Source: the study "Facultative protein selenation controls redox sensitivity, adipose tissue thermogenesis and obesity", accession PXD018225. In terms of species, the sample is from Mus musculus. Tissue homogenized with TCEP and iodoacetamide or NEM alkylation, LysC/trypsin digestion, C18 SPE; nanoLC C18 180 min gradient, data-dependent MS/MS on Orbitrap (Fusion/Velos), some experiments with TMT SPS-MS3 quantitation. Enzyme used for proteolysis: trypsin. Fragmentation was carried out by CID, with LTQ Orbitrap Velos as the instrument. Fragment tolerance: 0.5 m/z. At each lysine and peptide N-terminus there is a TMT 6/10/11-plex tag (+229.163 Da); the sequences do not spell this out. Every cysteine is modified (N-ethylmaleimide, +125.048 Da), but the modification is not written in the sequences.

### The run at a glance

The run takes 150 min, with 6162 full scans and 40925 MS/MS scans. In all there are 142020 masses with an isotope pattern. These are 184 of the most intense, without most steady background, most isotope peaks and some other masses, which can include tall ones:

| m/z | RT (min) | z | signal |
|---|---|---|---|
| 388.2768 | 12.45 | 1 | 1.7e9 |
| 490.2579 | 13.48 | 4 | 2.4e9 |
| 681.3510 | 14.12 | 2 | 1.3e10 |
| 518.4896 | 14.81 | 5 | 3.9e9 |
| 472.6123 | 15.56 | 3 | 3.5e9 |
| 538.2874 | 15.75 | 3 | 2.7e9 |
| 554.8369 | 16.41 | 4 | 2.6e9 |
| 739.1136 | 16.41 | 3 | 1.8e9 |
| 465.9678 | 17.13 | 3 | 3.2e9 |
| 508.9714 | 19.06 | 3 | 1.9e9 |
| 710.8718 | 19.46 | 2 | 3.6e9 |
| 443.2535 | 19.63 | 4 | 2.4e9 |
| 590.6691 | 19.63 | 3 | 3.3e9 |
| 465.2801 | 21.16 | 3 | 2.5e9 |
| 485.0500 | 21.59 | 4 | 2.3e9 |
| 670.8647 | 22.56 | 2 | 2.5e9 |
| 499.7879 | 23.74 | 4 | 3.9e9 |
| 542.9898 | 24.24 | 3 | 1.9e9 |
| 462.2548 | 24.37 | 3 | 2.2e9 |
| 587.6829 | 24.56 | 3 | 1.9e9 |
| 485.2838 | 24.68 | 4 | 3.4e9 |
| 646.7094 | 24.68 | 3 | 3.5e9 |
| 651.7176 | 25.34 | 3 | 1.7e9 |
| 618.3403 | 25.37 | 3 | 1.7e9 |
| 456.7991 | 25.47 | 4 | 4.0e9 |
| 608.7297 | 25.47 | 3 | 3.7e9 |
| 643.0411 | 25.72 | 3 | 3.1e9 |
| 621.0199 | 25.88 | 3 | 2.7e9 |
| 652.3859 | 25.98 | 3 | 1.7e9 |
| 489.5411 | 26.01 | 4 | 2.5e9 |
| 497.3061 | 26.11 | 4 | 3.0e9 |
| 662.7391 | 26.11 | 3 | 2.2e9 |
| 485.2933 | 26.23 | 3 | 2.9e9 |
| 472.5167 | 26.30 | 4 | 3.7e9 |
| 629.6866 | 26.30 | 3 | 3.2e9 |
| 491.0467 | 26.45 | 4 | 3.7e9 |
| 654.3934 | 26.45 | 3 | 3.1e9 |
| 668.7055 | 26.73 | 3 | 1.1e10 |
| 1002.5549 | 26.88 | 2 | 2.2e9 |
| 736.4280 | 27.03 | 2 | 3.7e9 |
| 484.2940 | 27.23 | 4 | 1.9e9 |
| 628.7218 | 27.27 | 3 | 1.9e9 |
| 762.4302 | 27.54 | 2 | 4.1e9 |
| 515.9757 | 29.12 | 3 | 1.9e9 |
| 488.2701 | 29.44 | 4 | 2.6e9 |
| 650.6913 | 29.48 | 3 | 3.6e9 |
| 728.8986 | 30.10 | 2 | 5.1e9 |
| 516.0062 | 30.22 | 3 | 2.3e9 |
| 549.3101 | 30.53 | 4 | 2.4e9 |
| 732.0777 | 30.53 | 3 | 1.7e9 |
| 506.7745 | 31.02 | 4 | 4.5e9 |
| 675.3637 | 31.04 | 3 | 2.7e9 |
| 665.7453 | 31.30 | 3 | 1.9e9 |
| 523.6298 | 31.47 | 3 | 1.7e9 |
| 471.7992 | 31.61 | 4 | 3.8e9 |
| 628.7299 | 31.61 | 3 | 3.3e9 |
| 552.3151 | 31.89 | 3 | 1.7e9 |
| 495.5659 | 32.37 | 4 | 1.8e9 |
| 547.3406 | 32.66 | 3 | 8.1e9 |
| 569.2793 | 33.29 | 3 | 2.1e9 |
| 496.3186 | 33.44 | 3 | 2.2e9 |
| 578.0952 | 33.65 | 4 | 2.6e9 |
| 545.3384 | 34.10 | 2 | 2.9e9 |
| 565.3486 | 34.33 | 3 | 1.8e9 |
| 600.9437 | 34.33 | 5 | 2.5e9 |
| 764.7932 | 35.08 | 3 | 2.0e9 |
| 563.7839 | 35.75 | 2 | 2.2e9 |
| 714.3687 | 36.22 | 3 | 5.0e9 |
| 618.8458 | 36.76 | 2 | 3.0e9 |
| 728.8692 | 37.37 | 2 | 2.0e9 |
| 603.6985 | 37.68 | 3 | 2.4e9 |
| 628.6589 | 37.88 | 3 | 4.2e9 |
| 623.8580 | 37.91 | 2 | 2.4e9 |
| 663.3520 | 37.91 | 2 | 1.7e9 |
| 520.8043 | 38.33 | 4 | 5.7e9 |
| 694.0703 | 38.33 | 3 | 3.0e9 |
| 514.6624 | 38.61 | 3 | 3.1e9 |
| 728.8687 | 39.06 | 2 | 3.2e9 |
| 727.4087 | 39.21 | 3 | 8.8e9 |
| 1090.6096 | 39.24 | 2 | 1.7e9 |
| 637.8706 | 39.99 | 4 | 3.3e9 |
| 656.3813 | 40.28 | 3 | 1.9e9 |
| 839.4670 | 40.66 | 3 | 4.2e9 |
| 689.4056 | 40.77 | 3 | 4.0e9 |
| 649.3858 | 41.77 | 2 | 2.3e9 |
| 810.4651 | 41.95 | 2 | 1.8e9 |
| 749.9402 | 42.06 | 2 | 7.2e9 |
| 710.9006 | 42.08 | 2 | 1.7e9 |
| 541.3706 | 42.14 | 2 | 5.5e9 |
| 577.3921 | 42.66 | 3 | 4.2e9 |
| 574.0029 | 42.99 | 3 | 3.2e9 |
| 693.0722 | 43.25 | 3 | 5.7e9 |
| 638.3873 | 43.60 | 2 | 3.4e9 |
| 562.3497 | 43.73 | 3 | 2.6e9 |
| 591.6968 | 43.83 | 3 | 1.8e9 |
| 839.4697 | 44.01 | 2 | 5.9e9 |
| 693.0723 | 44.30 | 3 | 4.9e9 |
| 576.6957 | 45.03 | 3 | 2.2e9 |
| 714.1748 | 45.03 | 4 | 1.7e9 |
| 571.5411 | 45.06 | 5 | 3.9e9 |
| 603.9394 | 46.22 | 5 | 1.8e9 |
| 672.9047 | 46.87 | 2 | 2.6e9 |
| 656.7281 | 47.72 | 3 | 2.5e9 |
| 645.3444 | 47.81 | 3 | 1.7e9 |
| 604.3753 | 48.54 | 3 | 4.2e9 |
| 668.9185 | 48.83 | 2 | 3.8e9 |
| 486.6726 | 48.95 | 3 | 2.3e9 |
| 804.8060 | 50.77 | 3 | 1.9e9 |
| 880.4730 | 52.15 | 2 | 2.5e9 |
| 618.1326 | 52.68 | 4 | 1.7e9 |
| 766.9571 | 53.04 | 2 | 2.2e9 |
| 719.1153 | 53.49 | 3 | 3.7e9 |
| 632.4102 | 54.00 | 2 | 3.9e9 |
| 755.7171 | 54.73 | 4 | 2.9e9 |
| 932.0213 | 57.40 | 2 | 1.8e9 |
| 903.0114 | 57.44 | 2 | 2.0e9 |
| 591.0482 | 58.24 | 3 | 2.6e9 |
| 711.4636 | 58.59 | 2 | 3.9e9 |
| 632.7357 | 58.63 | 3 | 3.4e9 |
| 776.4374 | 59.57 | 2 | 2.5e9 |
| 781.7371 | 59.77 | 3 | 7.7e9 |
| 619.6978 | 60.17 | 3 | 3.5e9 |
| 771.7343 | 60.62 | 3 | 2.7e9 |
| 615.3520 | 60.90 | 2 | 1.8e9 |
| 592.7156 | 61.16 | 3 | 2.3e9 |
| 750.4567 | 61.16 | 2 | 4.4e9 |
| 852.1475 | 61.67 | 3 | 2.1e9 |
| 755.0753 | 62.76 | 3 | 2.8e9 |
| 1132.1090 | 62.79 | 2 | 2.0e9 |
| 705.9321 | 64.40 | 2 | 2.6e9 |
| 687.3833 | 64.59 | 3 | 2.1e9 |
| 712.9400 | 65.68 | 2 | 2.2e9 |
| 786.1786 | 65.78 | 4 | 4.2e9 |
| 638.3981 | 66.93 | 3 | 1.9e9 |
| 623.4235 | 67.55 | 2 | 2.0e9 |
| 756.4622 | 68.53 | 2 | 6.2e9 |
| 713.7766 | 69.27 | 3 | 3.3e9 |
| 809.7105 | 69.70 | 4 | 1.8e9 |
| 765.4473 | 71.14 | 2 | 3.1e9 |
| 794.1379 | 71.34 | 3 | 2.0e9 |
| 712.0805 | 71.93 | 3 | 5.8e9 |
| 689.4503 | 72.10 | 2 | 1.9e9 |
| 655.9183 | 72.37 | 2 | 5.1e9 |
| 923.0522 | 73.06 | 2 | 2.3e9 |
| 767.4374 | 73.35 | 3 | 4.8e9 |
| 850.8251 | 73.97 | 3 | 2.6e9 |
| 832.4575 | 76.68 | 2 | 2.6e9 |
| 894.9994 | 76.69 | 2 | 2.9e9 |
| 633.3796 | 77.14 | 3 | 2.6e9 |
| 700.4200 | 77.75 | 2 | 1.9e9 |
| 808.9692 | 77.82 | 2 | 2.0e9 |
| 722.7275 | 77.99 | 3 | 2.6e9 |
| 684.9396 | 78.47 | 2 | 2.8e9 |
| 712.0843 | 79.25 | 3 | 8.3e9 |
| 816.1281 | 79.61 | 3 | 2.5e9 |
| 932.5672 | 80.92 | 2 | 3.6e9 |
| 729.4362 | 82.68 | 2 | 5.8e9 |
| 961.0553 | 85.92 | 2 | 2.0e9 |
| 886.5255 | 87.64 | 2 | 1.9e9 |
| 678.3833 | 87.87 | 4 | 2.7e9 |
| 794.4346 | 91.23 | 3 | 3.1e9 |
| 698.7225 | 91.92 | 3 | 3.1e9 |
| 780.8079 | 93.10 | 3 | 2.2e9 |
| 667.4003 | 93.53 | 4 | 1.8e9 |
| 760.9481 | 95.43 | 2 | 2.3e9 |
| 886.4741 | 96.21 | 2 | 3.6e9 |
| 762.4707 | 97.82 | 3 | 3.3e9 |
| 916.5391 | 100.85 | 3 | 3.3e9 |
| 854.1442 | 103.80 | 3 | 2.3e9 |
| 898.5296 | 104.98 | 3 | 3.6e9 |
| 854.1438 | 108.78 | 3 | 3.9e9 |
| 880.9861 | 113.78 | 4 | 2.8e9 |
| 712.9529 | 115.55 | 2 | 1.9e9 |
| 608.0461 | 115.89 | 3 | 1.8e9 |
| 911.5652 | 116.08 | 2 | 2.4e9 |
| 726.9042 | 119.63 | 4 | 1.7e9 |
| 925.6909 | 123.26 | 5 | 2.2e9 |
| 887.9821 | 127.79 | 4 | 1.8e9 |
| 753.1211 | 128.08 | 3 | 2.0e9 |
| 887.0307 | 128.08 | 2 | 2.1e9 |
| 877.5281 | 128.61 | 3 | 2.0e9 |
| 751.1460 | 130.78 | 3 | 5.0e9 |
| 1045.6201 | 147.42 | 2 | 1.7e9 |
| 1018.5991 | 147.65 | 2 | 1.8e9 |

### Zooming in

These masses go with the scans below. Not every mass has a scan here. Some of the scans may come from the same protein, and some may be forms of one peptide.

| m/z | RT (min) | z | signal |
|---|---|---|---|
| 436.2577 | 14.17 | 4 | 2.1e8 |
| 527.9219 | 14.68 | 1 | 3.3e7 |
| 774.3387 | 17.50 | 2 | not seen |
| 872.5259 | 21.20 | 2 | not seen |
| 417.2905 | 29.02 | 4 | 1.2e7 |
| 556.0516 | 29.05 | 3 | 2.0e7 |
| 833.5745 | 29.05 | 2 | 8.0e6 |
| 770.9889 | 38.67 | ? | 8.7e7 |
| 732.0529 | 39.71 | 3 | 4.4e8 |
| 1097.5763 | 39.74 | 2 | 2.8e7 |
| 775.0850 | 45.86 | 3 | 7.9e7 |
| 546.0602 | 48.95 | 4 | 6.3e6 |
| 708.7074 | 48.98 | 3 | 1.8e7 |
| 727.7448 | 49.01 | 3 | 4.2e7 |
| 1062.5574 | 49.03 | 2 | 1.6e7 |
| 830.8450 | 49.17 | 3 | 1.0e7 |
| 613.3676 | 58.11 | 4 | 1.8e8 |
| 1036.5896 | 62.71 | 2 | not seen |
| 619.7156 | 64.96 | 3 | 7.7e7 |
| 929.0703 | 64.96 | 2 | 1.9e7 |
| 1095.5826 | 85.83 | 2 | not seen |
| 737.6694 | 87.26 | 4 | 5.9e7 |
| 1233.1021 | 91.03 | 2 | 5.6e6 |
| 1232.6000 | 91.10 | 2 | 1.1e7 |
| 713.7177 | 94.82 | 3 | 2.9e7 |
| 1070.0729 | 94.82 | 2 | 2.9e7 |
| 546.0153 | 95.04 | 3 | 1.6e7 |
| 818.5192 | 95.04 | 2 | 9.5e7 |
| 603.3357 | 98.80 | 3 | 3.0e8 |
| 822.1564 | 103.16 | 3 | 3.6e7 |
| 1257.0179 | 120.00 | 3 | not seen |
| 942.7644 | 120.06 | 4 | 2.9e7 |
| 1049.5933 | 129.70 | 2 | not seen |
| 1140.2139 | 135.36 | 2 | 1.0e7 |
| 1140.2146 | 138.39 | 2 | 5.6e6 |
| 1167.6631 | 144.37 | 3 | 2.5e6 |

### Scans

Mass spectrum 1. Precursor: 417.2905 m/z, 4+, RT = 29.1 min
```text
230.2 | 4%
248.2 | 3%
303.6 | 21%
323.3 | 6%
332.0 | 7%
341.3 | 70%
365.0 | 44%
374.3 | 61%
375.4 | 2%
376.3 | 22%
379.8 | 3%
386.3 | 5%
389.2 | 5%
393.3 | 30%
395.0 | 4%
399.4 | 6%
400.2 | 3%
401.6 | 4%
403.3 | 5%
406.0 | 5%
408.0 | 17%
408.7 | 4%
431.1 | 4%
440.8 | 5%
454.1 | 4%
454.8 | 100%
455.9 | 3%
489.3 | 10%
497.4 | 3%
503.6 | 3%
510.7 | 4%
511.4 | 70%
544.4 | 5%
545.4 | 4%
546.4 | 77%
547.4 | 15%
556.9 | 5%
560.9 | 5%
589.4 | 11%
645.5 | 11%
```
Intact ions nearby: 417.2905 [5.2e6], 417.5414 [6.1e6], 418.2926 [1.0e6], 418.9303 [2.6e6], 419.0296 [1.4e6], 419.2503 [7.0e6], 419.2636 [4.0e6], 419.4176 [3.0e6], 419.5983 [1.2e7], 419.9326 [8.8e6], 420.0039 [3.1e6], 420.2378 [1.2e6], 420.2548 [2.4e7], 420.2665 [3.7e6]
Best hit: KALHLVGLK
Assignment confidence: near certain
What each peak is: 376.3: y1+ | 489.3: y2+ | 546.4: y3+ | 645.5: y4+ | 323.3: y4++ | 379.8: y5++ | 454.8: b4++ | 303.6: b4+++ | 511.4: b5++ | 341.3: b5+++ | 560.9: b6++ | 374.3: b6+++ | 589.4: b7++ | 393.3: b7+++ | 547.4: y3+ M+1

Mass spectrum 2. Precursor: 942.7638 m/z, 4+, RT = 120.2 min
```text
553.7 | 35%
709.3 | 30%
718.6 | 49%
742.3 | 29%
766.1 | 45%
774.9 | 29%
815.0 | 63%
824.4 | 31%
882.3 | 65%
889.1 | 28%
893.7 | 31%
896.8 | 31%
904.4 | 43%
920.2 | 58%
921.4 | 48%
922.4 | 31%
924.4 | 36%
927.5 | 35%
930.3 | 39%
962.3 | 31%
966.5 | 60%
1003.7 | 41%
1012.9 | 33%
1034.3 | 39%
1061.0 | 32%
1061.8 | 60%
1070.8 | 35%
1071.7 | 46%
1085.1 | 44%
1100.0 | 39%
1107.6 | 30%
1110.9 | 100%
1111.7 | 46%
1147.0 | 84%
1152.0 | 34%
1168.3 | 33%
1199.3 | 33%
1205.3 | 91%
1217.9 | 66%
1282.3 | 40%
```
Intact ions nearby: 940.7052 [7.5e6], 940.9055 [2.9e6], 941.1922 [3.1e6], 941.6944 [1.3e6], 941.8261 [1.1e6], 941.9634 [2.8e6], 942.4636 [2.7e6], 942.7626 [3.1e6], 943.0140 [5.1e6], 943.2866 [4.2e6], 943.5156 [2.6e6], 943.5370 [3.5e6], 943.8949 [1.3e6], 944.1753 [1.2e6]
Best hit: VKEYQVETIVDTLCTNMLSDKEQLR
Assignment confidence: very likely
What each peak is: 896.8: y12++ | 1003.7: y14++ | 1061.0: y15++ | 1110.9: y16++ | 1282.3: y19++ | 718.6: b8++ | 774.9: b9++ | 709.3: b8-H2O++ | 1217.9: y8+ or y18++

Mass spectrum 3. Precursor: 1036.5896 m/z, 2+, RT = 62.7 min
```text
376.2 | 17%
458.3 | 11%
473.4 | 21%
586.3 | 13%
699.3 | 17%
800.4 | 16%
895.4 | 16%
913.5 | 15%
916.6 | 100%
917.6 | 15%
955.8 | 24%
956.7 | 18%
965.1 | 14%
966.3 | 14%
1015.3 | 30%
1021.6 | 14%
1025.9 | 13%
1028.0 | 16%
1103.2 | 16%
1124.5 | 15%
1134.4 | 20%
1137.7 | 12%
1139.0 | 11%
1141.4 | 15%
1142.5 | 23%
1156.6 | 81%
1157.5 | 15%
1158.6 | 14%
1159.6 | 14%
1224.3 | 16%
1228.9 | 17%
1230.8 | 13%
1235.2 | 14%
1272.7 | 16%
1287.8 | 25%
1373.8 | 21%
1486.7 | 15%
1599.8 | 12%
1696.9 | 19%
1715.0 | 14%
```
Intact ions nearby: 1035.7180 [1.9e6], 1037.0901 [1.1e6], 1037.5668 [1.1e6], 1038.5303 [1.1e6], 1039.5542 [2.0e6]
Best hit: QDIITLQDPTNLDK
Assignment confidence: near certain
What each peak is: 376.2: y1+ | 916.6: y6+ | 1159.6: y8+ | 1272.7: y9+ | 1373.8: y10+ | 1486.7: y11+ | 1599.8: y12+ | 1715.0: y13+ | 586.3: b3+ | 699.3: b4+ | 800.4: b5+ | 913.5: b6+ | 1156.6: b8+ | 1696.9: b13+ | 1142.5: y8-NH3+ | 895.4: b6-H2O+ | 473.4: b2+ or y2-H2O+ | 917.6: y6+ M+1 | 1157.5: b8+ M+1

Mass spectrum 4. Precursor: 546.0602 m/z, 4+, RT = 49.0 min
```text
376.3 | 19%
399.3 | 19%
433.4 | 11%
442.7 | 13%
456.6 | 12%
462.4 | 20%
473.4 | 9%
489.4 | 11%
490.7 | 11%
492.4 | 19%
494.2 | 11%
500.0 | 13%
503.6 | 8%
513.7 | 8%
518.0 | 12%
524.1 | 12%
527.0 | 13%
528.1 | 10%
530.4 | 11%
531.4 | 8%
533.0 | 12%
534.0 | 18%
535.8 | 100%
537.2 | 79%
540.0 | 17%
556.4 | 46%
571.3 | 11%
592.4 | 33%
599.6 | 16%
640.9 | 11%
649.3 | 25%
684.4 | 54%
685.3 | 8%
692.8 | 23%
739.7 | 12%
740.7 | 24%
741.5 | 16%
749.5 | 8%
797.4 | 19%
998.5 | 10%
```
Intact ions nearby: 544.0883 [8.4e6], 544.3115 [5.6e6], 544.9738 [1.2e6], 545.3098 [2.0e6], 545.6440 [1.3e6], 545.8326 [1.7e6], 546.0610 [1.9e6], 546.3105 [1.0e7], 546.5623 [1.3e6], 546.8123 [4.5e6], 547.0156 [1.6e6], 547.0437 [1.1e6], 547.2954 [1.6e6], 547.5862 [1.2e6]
Best hit: CILLSNLSNTSHAPK
Assignment confidence: near certain
What each peak is: 376.3: y1+ | 473.4: y2+ | 492.4: y7++ | 535.8: y8++ | 592.4: y9++ | 649.3: y10++ | 433.4: y10+++ | 692.8: y11++ | 462.4: y11+++ | 749.5: y12++ | 571.3: b2+ | 684.4: b3+ | 797.4: b4+ | 998.5: b6+ | 556.4: b7++ | 685.3: b3+ M+1

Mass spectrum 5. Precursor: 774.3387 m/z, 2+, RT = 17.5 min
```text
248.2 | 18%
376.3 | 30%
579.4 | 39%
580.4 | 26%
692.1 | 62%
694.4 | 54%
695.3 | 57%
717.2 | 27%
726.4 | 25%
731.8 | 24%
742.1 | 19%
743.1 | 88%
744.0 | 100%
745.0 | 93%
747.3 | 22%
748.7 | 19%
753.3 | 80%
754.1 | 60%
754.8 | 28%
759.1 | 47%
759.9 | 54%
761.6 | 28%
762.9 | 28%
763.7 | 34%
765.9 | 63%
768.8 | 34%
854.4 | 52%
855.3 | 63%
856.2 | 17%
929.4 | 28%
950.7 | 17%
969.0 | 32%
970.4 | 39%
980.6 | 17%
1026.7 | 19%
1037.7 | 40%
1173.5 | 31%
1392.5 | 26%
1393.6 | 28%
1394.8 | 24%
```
Best hit: SFDDSGSGYCR
Assignment confidence: toss-up
What each peak is: 854.4: y7+ | 579.4: b3+ | 694.4: b4+

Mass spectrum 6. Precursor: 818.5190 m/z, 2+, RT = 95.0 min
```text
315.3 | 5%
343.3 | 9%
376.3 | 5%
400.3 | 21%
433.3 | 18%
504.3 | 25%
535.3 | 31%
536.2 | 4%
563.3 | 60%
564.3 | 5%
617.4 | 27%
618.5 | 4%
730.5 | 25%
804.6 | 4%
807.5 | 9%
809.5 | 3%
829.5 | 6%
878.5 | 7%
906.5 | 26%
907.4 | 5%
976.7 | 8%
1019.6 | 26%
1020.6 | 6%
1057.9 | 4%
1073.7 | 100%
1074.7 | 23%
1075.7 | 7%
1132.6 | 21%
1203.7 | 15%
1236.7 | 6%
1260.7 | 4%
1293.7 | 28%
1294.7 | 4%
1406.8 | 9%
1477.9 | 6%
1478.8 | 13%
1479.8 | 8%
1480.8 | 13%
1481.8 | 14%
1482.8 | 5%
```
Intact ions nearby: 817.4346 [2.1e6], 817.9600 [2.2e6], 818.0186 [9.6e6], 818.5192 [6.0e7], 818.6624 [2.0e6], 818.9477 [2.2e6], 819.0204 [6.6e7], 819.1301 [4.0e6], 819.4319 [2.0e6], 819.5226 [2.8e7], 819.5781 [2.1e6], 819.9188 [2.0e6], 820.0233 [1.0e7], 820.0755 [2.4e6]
Best hit: LGYPFVIIAGK
Assignment confidence: near certain
What each peak is: 376.3: y1+ | 433.3: y2+ | 504.3: y3+ | 617.4: y4+ | 730.5: y5+ | 829.5: y6+ | 976.7: y7+ | 1073.7: y8+ | 1236.7: y9+ | 1293.7: y10+ | 343.3: b1+ | 400.3: b2+ | 563.3: b3+ | 807.5: b5+ | 906.5: b6+ | 1019.6: b7+ | 1132.6: b8+ | 1203.7: b9+ | 1260.7: b10+ | 315.3: a1+ | 535.3: a3+ | 878.5: a6+ | 809.5: precursor-H2O++ | 564.3: b3+ M+1 | 618.5: y4+ M+1 | 907.4: b6+ M+1 | 1020.6: b7+ M+1 | 1074.7: y8+ M+1 | 1294.7: y10+ M+1

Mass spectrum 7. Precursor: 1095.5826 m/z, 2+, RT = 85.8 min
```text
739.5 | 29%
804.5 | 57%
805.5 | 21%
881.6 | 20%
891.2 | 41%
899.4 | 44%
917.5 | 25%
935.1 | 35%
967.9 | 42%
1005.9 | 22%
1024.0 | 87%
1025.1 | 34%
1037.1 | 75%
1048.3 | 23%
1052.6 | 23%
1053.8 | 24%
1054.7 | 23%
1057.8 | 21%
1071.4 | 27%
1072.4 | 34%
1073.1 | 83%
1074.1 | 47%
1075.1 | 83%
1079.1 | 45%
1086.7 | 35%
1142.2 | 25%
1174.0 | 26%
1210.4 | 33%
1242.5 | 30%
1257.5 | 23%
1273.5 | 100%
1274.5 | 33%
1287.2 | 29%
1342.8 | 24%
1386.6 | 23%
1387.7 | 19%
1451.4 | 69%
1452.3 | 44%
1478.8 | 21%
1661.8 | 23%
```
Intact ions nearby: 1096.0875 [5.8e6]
Best hit: WLSTSIPEAQWQ[Deamidated]SSLAR
Assignment confidence: toss-up
What each peak is: 1273.5: y11+ | 1386.6: y12+ | 1661.8: y15+ | 804.5: b5+ | 917.5: b6+ | 1342.8: b10+ | 899.4: b6-H2O+ | 1086.7: precursor-H2O++ | 805.5: b5+ M+1 | 1274.5: y11+ M+1 | 1387.7: y12+ M+1

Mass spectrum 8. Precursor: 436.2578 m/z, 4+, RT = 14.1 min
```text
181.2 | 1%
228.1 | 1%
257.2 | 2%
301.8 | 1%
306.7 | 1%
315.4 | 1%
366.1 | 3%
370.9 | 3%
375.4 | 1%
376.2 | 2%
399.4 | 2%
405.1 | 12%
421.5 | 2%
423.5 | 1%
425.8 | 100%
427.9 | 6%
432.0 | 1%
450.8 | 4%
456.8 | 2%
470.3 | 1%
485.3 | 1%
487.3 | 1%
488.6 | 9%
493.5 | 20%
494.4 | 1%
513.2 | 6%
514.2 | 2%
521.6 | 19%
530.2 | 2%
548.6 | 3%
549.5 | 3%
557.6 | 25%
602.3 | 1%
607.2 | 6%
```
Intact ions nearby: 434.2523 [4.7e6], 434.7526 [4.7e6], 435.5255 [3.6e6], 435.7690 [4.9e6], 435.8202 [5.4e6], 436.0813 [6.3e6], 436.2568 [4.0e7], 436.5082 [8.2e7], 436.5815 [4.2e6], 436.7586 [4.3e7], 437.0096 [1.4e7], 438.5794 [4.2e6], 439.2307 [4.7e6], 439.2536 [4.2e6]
Best hit: no peptide assigned

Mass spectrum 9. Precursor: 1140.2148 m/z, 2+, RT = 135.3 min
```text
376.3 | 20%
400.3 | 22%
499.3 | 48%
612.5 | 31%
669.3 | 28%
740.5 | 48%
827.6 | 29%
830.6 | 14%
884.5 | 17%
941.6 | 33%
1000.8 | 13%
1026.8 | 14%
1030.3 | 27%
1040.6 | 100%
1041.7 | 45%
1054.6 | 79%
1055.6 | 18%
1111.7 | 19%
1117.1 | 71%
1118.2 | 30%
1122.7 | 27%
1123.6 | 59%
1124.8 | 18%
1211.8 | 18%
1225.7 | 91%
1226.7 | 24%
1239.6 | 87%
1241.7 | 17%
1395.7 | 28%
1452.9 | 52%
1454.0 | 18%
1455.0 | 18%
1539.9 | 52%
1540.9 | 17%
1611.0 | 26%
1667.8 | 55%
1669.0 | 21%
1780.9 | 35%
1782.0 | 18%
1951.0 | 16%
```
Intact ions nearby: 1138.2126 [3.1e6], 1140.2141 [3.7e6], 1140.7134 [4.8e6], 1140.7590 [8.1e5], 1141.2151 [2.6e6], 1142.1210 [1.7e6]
Best hit: LSSIVVLNHSTIPSILK
Assignment confidence: very likely
What each peak is: 376.3: y1+ | 1000.8: y7+ | 941.6: b7+ | 499.3: b3-H2O+ | 830.6: b14-H2O++

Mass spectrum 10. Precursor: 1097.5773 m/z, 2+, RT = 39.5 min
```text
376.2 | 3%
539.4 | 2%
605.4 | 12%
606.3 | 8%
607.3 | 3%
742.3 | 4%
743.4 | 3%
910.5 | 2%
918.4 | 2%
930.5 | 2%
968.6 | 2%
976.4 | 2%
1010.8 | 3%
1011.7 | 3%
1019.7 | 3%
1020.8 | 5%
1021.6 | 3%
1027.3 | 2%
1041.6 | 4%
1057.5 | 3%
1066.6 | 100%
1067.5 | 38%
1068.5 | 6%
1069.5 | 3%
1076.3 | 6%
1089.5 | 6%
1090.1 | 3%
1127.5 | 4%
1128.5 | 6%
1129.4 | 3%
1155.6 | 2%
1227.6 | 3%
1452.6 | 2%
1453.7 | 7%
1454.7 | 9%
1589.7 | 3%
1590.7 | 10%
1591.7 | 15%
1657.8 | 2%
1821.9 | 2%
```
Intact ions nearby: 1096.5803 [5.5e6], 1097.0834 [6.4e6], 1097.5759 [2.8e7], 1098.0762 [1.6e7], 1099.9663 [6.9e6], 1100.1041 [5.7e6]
Best hit: LFDHPEVPTPPESASVSR
Assignment confidence: very likely
What each peak is: 606.3: y6+ | 1127.5: y11+ | 1452.6: y14+ | 1589.7: y15+ | 605.4: b3+ | 742.3: b4+ | 968.6: b6+ | 1657.8: b13-H2O+ | 607.3: y6+ M+1

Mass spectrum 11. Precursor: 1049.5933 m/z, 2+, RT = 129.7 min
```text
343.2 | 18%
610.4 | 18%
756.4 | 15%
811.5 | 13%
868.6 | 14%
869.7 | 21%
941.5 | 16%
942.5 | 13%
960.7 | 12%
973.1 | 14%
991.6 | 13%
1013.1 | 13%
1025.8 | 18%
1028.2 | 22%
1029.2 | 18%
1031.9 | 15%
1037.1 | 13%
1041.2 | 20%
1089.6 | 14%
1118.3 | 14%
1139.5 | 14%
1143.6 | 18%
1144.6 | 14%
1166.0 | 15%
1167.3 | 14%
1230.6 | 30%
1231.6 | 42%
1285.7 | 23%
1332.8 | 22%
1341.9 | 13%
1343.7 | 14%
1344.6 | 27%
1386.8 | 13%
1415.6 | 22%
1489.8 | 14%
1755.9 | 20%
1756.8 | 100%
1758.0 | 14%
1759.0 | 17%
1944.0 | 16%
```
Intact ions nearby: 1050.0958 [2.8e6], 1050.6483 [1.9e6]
Best hit: LPLMALSTTMAESFK
Assignment confidence: very likely
What each peak is: 610.4: y3+ | 941.5: y6+ | 1143.6: y8+ | 1230.6: y9+ | 1343.7: y10+ | 1755.9: y14+ | 343.2: b1+ | 868.6: b6+ | 1144.6: y8+ M+1

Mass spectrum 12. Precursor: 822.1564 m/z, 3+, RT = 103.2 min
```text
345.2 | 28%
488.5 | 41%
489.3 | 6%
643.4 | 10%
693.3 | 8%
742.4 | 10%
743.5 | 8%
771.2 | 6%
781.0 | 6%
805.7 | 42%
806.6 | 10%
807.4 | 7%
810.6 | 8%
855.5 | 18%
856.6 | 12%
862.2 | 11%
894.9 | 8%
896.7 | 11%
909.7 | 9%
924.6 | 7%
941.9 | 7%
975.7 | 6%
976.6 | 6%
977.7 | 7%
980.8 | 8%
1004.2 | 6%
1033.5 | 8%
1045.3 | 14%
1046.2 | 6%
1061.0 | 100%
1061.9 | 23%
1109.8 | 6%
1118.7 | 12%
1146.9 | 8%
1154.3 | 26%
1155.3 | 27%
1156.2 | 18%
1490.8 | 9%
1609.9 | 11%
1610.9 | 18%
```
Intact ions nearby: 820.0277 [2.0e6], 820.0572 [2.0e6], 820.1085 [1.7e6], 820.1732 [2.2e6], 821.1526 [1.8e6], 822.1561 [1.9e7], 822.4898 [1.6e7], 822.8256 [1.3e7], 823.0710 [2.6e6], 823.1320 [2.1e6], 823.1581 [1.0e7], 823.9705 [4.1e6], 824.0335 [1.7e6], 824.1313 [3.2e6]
Best hit: N[Deamidated]GLQVLPGAFFDKLEK
Assignment confidence: very likely
What each peak is: 488.5: y4++ | 1609.9: y10+ | 805.7: y10++ | 862.2: y11++ | 1061.0: y15++ | 345.2: b1+ | 643.4: b4+ | 742.4: b5+ | 855.5: b6+ | 980.8: b14++ | 1045.3: b15++ | 856.6: b6+ M+1

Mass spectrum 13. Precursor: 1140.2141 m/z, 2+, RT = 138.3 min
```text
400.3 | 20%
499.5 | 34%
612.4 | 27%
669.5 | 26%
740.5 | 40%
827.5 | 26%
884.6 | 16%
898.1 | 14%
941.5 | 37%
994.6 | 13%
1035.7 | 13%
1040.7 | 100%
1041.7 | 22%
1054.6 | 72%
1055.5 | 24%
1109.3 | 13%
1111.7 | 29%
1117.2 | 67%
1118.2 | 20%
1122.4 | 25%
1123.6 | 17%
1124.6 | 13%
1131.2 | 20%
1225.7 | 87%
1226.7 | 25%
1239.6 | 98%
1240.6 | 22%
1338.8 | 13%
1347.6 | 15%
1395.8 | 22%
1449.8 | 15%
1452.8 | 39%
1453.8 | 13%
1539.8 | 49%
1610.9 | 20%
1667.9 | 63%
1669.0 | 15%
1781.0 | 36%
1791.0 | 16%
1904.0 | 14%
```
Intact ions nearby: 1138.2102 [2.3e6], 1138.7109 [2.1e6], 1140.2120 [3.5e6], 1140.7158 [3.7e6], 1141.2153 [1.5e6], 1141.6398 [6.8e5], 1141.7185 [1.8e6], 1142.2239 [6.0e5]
Best hit: LSSIVVLNHSTIPSILK
Assignment confidence: very likely
What each peak is: 1338.8: y10+ | 941.5: b7+ | 1791.0: b15+ | 1904.0: b16+ | 499.5: b3-H2O+ | 612.4: b4-H2O+ | 1131.2: precursor-H2O++

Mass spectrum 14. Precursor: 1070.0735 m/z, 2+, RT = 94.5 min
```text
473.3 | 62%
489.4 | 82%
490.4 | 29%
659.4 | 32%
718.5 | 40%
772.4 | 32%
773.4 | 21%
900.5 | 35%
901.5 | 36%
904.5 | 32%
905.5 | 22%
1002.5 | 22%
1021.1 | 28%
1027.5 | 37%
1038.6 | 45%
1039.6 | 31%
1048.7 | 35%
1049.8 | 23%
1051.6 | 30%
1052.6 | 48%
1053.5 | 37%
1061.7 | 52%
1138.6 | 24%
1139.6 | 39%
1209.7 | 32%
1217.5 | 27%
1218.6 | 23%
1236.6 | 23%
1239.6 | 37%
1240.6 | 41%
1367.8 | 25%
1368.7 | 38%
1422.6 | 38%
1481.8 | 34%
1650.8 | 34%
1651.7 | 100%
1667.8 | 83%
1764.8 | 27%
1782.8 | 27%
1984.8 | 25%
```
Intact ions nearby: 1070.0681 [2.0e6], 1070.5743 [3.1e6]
Best hit: QDWLQTSFWGGDLK
Assignment confidence: near certain
What each peak is: 489.4: y2+ | 718.5: y5+ | 904.5: y6+ | 1051.6: y7+ | 1138.6: y8+ | 1239.6: y9+ | 1367.8: y10+ | 473.3: b2+ | 659.4: b3+ | 772.4: b4+ | 900.5: b5+ | 1650.8: b12+ | 1764.8: y13-NH3+ | 1217.5: b8-H2O+ | 490.4: y2+ M+1 | 905.5: y6+ M+1

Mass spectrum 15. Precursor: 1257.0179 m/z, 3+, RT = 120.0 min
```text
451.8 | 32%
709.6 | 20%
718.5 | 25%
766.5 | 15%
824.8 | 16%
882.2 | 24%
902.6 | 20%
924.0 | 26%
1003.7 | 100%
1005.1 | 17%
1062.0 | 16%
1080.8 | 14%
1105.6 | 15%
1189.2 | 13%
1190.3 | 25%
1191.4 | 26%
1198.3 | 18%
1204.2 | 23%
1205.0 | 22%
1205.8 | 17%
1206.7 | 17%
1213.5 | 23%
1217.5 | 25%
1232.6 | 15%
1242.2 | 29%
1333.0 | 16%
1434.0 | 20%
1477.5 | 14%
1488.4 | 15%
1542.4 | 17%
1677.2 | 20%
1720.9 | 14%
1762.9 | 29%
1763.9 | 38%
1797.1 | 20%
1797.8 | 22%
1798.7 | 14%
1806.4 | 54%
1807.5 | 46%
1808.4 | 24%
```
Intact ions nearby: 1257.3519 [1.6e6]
Best hit: VKEYQVETIVDTLCTNMLSDKEQLR via the M+1 peak
Assignment confidence: very likely
What each peak is: 902.6: y5+ | 451.8: y5++ | 1003.7: y14++ | 1477.5: y22++ | 718.5: b8++ | 824.8: b10++ | 1762.9: b11+ | 882.2: b11++ | 1333.0: b18++ | 1434.0: b20++ | 1677.2: b22++ | 1797.8: b24++ | 924.0: b12-NH3++ or b12-H2O++ | 1217.5: y8+ or y18++ | 1763.9: b11+ M+1

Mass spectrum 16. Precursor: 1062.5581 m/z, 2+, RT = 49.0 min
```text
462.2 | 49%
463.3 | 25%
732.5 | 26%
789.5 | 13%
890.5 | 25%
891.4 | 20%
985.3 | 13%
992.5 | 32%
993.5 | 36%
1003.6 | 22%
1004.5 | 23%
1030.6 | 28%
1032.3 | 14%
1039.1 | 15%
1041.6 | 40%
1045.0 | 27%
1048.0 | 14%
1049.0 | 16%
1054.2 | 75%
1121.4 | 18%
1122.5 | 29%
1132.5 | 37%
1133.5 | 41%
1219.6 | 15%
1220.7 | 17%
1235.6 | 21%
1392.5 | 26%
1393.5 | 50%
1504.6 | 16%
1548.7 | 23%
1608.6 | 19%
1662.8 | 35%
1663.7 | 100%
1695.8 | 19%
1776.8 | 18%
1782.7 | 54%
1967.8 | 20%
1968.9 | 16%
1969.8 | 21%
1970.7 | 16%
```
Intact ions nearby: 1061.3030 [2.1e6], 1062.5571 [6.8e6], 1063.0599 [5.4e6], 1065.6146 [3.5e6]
Best hit: LSSSQGTIESSLQDISSR
Assignment confidence: very likely
What each peak is: 462.2: y4+ | 992.5: y9+ | 1121.4: y10+ | 732.5: b5+ | 789.5: b6+ | 890.5: b7+ | 1003.6: b8+ | 1132.5: b9+ | 1219.6: b10+ | 1662.8: b14+

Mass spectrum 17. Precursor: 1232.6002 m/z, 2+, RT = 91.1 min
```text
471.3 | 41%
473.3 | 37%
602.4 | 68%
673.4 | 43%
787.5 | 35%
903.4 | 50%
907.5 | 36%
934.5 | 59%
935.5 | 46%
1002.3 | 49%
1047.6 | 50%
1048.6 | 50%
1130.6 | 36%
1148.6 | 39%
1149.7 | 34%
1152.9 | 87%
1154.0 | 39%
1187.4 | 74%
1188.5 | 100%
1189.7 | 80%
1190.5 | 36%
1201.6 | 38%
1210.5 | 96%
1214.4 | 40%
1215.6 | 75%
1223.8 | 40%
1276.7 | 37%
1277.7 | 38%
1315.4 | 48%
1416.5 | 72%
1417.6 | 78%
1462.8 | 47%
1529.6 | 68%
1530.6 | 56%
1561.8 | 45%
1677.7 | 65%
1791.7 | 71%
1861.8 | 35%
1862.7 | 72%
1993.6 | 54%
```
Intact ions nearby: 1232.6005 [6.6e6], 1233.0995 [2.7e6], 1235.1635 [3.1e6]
Best hit: GALMANFLTQGQ[Deamidated]VCCNGTR
Assignment confidence: toss-up
Competing matches: GALMANFLTQGQVCCNGTR via the M+1 peak (long shot); GALMANFLTQ[Deamidated]GQVCCNGTR (long shot)
What each peak is for the first candidate: 903.4: y6+ | 1002.3: y7+ | 1188.5: y9+ | 1417.6: y11+ | 1677.7: y13+ | 1791.7: y14+ | 1862.7: y15+ | 471.3: b3+ | 602.4: b4+ | 673.4: b5+ | 787.5: b6+ | 934.5: b7+ | 1047.6: b8+ | 1148.6: b9+ | 1276.7: b10+ | 1462.8: b12+ | 1561.8: b13+ | 1223.8: precursor-H2O++ | 1149.7: b9+ M+1 | 1189.7: y9+ M+1

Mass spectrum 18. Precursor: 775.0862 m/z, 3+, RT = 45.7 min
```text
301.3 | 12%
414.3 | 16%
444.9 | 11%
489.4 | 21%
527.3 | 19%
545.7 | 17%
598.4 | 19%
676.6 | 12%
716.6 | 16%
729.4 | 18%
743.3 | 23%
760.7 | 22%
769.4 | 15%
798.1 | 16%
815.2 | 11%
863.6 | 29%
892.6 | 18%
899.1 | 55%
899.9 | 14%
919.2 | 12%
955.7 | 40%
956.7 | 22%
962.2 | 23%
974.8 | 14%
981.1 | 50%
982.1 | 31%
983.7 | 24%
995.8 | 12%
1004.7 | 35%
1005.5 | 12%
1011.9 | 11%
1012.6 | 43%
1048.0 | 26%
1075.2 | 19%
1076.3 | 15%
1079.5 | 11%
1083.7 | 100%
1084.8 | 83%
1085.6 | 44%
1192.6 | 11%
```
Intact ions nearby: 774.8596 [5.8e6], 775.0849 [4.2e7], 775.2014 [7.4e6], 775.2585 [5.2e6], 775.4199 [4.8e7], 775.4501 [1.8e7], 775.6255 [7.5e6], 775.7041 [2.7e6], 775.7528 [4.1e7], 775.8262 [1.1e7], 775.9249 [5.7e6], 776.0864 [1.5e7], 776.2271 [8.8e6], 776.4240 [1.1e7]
Best hit: ALLAMYTNQAEQCRK
Assignment confidence: near certain
What each peak is: 444.9: y4++ | 716.6: y9++ | 798.1: y10++ | 863.6: y11++ | 899.1: y12++ | 955.7: y13++ | 1011.9: y14++ | 301.3: b1+ | 414.3: b2+ | 527.3: b3+ | 598.4: b4+ | 729.4: b5+ | 892.6: b6+ | 974.8: b14++ | 769.4: precursor-H2O+++

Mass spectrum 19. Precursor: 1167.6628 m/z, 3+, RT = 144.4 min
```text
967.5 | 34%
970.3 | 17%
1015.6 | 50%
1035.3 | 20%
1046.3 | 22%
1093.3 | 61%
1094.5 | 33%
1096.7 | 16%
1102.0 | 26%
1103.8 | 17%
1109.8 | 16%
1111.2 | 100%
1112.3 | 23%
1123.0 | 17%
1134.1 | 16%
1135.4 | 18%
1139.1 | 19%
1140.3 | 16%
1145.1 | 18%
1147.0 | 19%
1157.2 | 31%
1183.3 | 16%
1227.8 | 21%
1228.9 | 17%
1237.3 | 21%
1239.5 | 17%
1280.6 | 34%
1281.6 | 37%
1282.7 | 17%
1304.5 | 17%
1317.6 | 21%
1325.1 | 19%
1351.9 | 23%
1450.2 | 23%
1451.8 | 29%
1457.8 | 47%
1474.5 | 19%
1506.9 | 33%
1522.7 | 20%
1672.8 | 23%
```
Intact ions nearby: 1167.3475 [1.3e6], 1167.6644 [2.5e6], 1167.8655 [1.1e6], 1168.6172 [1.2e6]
Best hit: unidentified

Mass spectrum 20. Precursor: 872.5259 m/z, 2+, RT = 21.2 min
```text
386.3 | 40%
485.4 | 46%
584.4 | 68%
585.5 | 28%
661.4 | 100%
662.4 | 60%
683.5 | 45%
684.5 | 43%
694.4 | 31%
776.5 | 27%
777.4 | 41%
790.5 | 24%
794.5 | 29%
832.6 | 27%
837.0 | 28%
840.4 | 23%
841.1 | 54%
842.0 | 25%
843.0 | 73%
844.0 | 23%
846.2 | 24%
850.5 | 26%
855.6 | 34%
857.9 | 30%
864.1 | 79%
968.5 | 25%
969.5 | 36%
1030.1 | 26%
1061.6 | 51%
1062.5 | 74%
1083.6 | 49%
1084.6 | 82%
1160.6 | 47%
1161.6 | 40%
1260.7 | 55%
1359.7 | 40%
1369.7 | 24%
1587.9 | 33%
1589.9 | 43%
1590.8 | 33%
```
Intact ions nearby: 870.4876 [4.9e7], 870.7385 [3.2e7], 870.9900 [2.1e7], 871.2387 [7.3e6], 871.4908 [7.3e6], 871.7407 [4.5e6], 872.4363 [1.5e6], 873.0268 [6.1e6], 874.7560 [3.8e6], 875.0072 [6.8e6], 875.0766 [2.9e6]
Best hit: GVVVVGVEDREK
Assignment confidence: near certain
What each peak is: 661.4: y3+ | 776.5: y4+ | 1061.6: y7+ | 1160.6: y8+ | 386.3: b2+ | 485.4: b3+ | 584.4: b4+ | 683.5: b5+ | 968.5: b8+ | 1083.6: b9+ | 585.5: b4+ M+1 | 1161.6: y8+ M+1

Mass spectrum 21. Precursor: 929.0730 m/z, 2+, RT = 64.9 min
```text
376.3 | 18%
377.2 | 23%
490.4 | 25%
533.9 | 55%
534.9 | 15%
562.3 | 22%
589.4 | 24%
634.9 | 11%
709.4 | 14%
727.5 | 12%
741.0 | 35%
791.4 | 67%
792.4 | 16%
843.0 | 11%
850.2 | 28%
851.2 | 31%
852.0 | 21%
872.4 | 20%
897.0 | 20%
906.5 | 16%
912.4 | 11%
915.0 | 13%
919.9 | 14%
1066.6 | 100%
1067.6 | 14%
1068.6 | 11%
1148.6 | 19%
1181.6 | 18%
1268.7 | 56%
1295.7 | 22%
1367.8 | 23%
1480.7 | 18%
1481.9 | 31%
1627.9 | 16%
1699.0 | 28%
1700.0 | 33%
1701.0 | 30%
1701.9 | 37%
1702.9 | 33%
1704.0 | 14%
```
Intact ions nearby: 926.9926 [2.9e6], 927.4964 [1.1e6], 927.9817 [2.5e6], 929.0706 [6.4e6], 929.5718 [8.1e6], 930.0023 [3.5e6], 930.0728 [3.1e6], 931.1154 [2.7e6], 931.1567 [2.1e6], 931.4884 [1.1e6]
Best hit: FLVSDKFWK
Assignment confidence: near certain
What each peak is: 376.3: y1+ | 562.3: y2+ | 709.4: y3+ | 1066.6: y4+ | 533.9: y4++ | 1181.6: y5+ | 1268.7: y6+ | 634.9: y6++ | 1367.8: y7+ | 1480.7: y8+ | 741.0: y8++ | 377.2: b1+ | 490.4: b2+ | 589.4: b3+ | 791.4: b5+ | 1148.6: b6+ | 1295.7: b7+ | 1481.9: b8+ | 919.9: precursor-H2O++ | 792.4: b5+ M+1 | 1067.6: y4+ M+1

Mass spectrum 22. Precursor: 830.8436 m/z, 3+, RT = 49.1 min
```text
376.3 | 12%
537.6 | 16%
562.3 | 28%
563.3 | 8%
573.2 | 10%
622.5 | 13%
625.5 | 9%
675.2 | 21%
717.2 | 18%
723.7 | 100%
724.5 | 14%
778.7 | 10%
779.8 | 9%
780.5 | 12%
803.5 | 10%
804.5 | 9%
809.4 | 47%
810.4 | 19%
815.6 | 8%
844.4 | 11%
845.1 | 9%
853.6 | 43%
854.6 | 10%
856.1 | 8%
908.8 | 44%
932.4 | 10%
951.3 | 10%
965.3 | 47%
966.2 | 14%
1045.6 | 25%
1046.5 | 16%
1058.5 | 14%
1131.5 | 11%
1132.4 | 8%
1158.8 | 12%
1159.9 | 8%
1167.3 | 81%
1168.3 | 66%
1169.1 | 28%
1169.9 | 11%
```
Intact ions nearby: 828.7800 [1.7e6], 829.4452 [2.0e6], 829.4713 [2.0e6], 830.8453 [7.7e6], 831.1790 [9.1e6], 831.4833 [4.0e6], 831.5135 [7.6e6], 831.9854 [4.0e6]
Best hit: KKEAVSDLEQLWK
Assignment confidence: near certain
What each peak is: 376.3: y1+ | 562.3: y2+ | 675.2: y3+ | 803.5: y4+ | 932.4: y5+ | 1045.6: y6+ | 537.6: b3++ | 573.2: b4++ | 622.5: b5++ | 723.7: b7++ | 844.4: b9++ | 908.8: b10++ | 965.3: b11++ | 1058.5: b12++ | 563.3: y2+ M+1 | 1046.5: y6+ M+1

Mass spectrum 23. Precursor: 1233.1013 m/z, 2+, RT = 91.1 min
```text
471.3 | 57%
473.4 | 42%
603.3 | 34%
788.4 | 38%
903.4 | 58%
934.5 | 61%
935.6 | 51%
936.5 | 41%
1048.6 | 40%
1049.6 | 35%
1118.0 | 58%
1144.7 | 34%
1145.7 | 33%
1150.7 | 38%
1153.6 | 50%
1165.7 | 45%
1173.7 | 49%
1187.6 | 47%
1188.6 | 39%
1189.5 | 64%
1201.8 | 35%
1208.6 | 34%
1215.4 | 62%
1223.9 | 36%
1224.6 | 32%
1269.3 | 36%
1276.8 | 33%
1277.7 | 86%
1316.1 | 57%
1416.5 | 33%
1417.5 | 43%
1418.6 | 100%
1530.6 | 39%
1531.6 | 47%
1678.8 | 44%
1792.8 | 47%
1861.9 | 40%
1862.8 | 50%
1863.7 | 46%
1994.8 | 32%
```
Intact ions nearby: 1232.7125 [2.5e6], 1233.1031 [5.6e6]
Best hit: GALMAN[Deamidated]FLTQGQVCCNGTR via the M+1 peak
Assignment confidence: toss-up
Competing matches: GALMANFLTQGQVCCNGTR via the M+2 peak (long shot)
What each peak is for the first candidate: 903.4: y6+ | 1187.6: y9+ | 1416.5: y11+ | 471.3: b3+ | 788.4: b6+ | 1048.6: b8+ | 1277.7: b10+ | 1223.9: precursor-H2O++ | 1188.6: y9+ M+1

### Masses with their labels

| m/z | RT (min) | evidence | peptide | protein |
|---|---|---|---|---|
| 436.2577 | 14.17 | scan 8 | unassigned | - |
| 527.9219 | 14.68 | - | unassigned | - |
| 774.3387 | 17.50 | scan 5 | SFDDSGSGYCR (uncertain) | Fasn, if the peptide is right |
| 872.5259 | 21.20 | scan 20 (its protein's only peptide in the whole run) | GVVVVGVEDREK | Taco1 (rests on one peptide) |
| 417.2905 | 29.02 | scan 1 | KALHLVGLK | Fasn |
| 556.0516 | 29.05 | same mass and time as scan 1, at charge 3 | KALHLVGLK | Fasn |
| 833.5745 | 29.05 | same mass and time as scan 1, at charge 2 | KALHLVGLK | Fasn |
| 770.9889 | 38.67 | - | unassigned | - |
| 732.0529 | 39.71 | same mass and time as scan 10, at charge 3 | LFDHPEVPTPPESASVSR | Fasn |
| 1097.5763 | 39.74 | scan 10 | LFDHPEVPTPPESASVSR | Fasn |
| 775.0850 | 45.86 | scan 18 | ALLAMYTNQAEQCRK | Srp72 |
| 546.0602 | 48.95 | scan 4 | CILLSNLSNTSHAPK | Fasn |
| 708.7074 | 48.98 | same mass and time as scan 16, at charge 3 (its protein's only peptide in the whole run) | LSSSQGTIESSLQDISSR | Tbk1 (rests on one peptide) |
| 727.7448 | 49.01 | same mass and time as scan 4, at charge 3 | CILLSNLSNTSHAPK | Fasn |
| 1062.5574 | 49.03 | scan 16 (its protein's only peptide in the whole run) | LSSSQGTIESSLQDISSR | Tbk1 (rests on one peptide) |
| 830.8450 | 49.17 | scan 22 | KKEAVSDLEQLWK | Srp72 |
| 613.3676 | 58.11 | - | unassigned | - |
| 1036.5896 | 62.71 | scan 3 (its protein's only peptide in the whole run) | QDIITLQDPTNLDK | Ppil2 (rests on one peptide) |
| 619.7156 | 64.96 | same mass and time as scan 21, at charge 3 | FLVSDKFWK | Dpp7 |
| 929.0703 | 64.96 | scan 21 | FLVSDKFWK | Dpp7 |
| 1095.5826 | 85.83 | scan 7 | WLSTSIPEAQWQ[Deamidated]SSLAR (only a guess) | Fasn, if the peptide is right |
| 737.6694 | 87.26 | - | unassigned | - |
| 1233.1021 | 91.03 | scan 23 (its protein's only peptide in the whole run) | GALMAN[Deamidated]FLTQGQVCCNGTR via the M+1 peak (uncertain) | Aldh9a1 (rests on one peptide) |
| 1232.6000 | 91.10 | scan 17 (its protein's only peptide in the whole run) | GALMANFLTQGQ[Deamidated]VCCNGTR (uncertain) | Aldh9a1 (rests on one peptide) |
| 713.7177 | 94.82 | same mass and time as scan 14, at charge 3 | QDWLQTSFWGGDLK | Dpp7 |
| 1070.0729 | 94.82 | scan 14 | QDWLQTSFWGGDLK | Dpp7 |
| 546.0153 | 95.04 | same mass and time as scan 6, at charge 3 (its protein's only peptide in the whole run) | LGYPFVIIAGK | Pars2 (rests on one peptide) |
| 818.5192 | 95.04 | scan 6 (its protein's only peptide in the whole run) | LGYPFVIIAGK | Pars2 (rests on one peptide) |
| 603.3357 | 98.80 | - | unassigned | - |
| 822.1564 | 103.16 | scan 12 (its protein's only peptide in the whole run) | N[Deamidated]GLQVLPGAFFDKLEK | Lrrc25 (rests on one peptide) |
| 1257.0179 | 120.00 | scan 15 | VKEYQVETIVDTLCTNMLSDKEQLR via the M+1 peak | Cand1 |
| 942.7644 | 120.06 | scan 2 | VKEYQVETIVDTLCTNMLSDKEQLR | Cand1 |
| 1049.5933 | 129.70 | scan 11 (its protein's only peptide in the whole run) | LPLMALSTTMAESFK | Sh3bp1 (rests on one peptide) |
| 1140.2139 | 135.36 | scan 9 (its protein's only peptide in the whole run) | LSSIVVLNHSTIPSILK | Itgb2l (rests on one peptide) |
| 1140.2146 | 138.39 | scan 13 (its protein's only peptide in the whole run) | LSSIVVLNHSTIPSILK | Itgb2l (rests on one peptide) |
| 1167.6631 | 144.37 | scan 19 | unassigned | - |

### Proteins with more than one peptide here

- Scans 1, 4 and 10: 3 peptides of Fatty acid synthase (Fasn, P19096). These scans cover residues 968-985, 1378-1386 and 1464-1478 of its 2504 residues. Scans 5 and 7 may belong here too.
- Scans 14 and 21: 2 peptides of Dipeptidyl peptidase 2 (Dpp7, Q9ET22). These scans cover residues 67-75 and 402-415 of its 506 residues.
- Scans 18 and 22: 2 peptides of Signal recognition particle subunit SRP72 (Srp72, F8VQC1). These scans cover residues 311-325 and 463-475 of its 671 residues.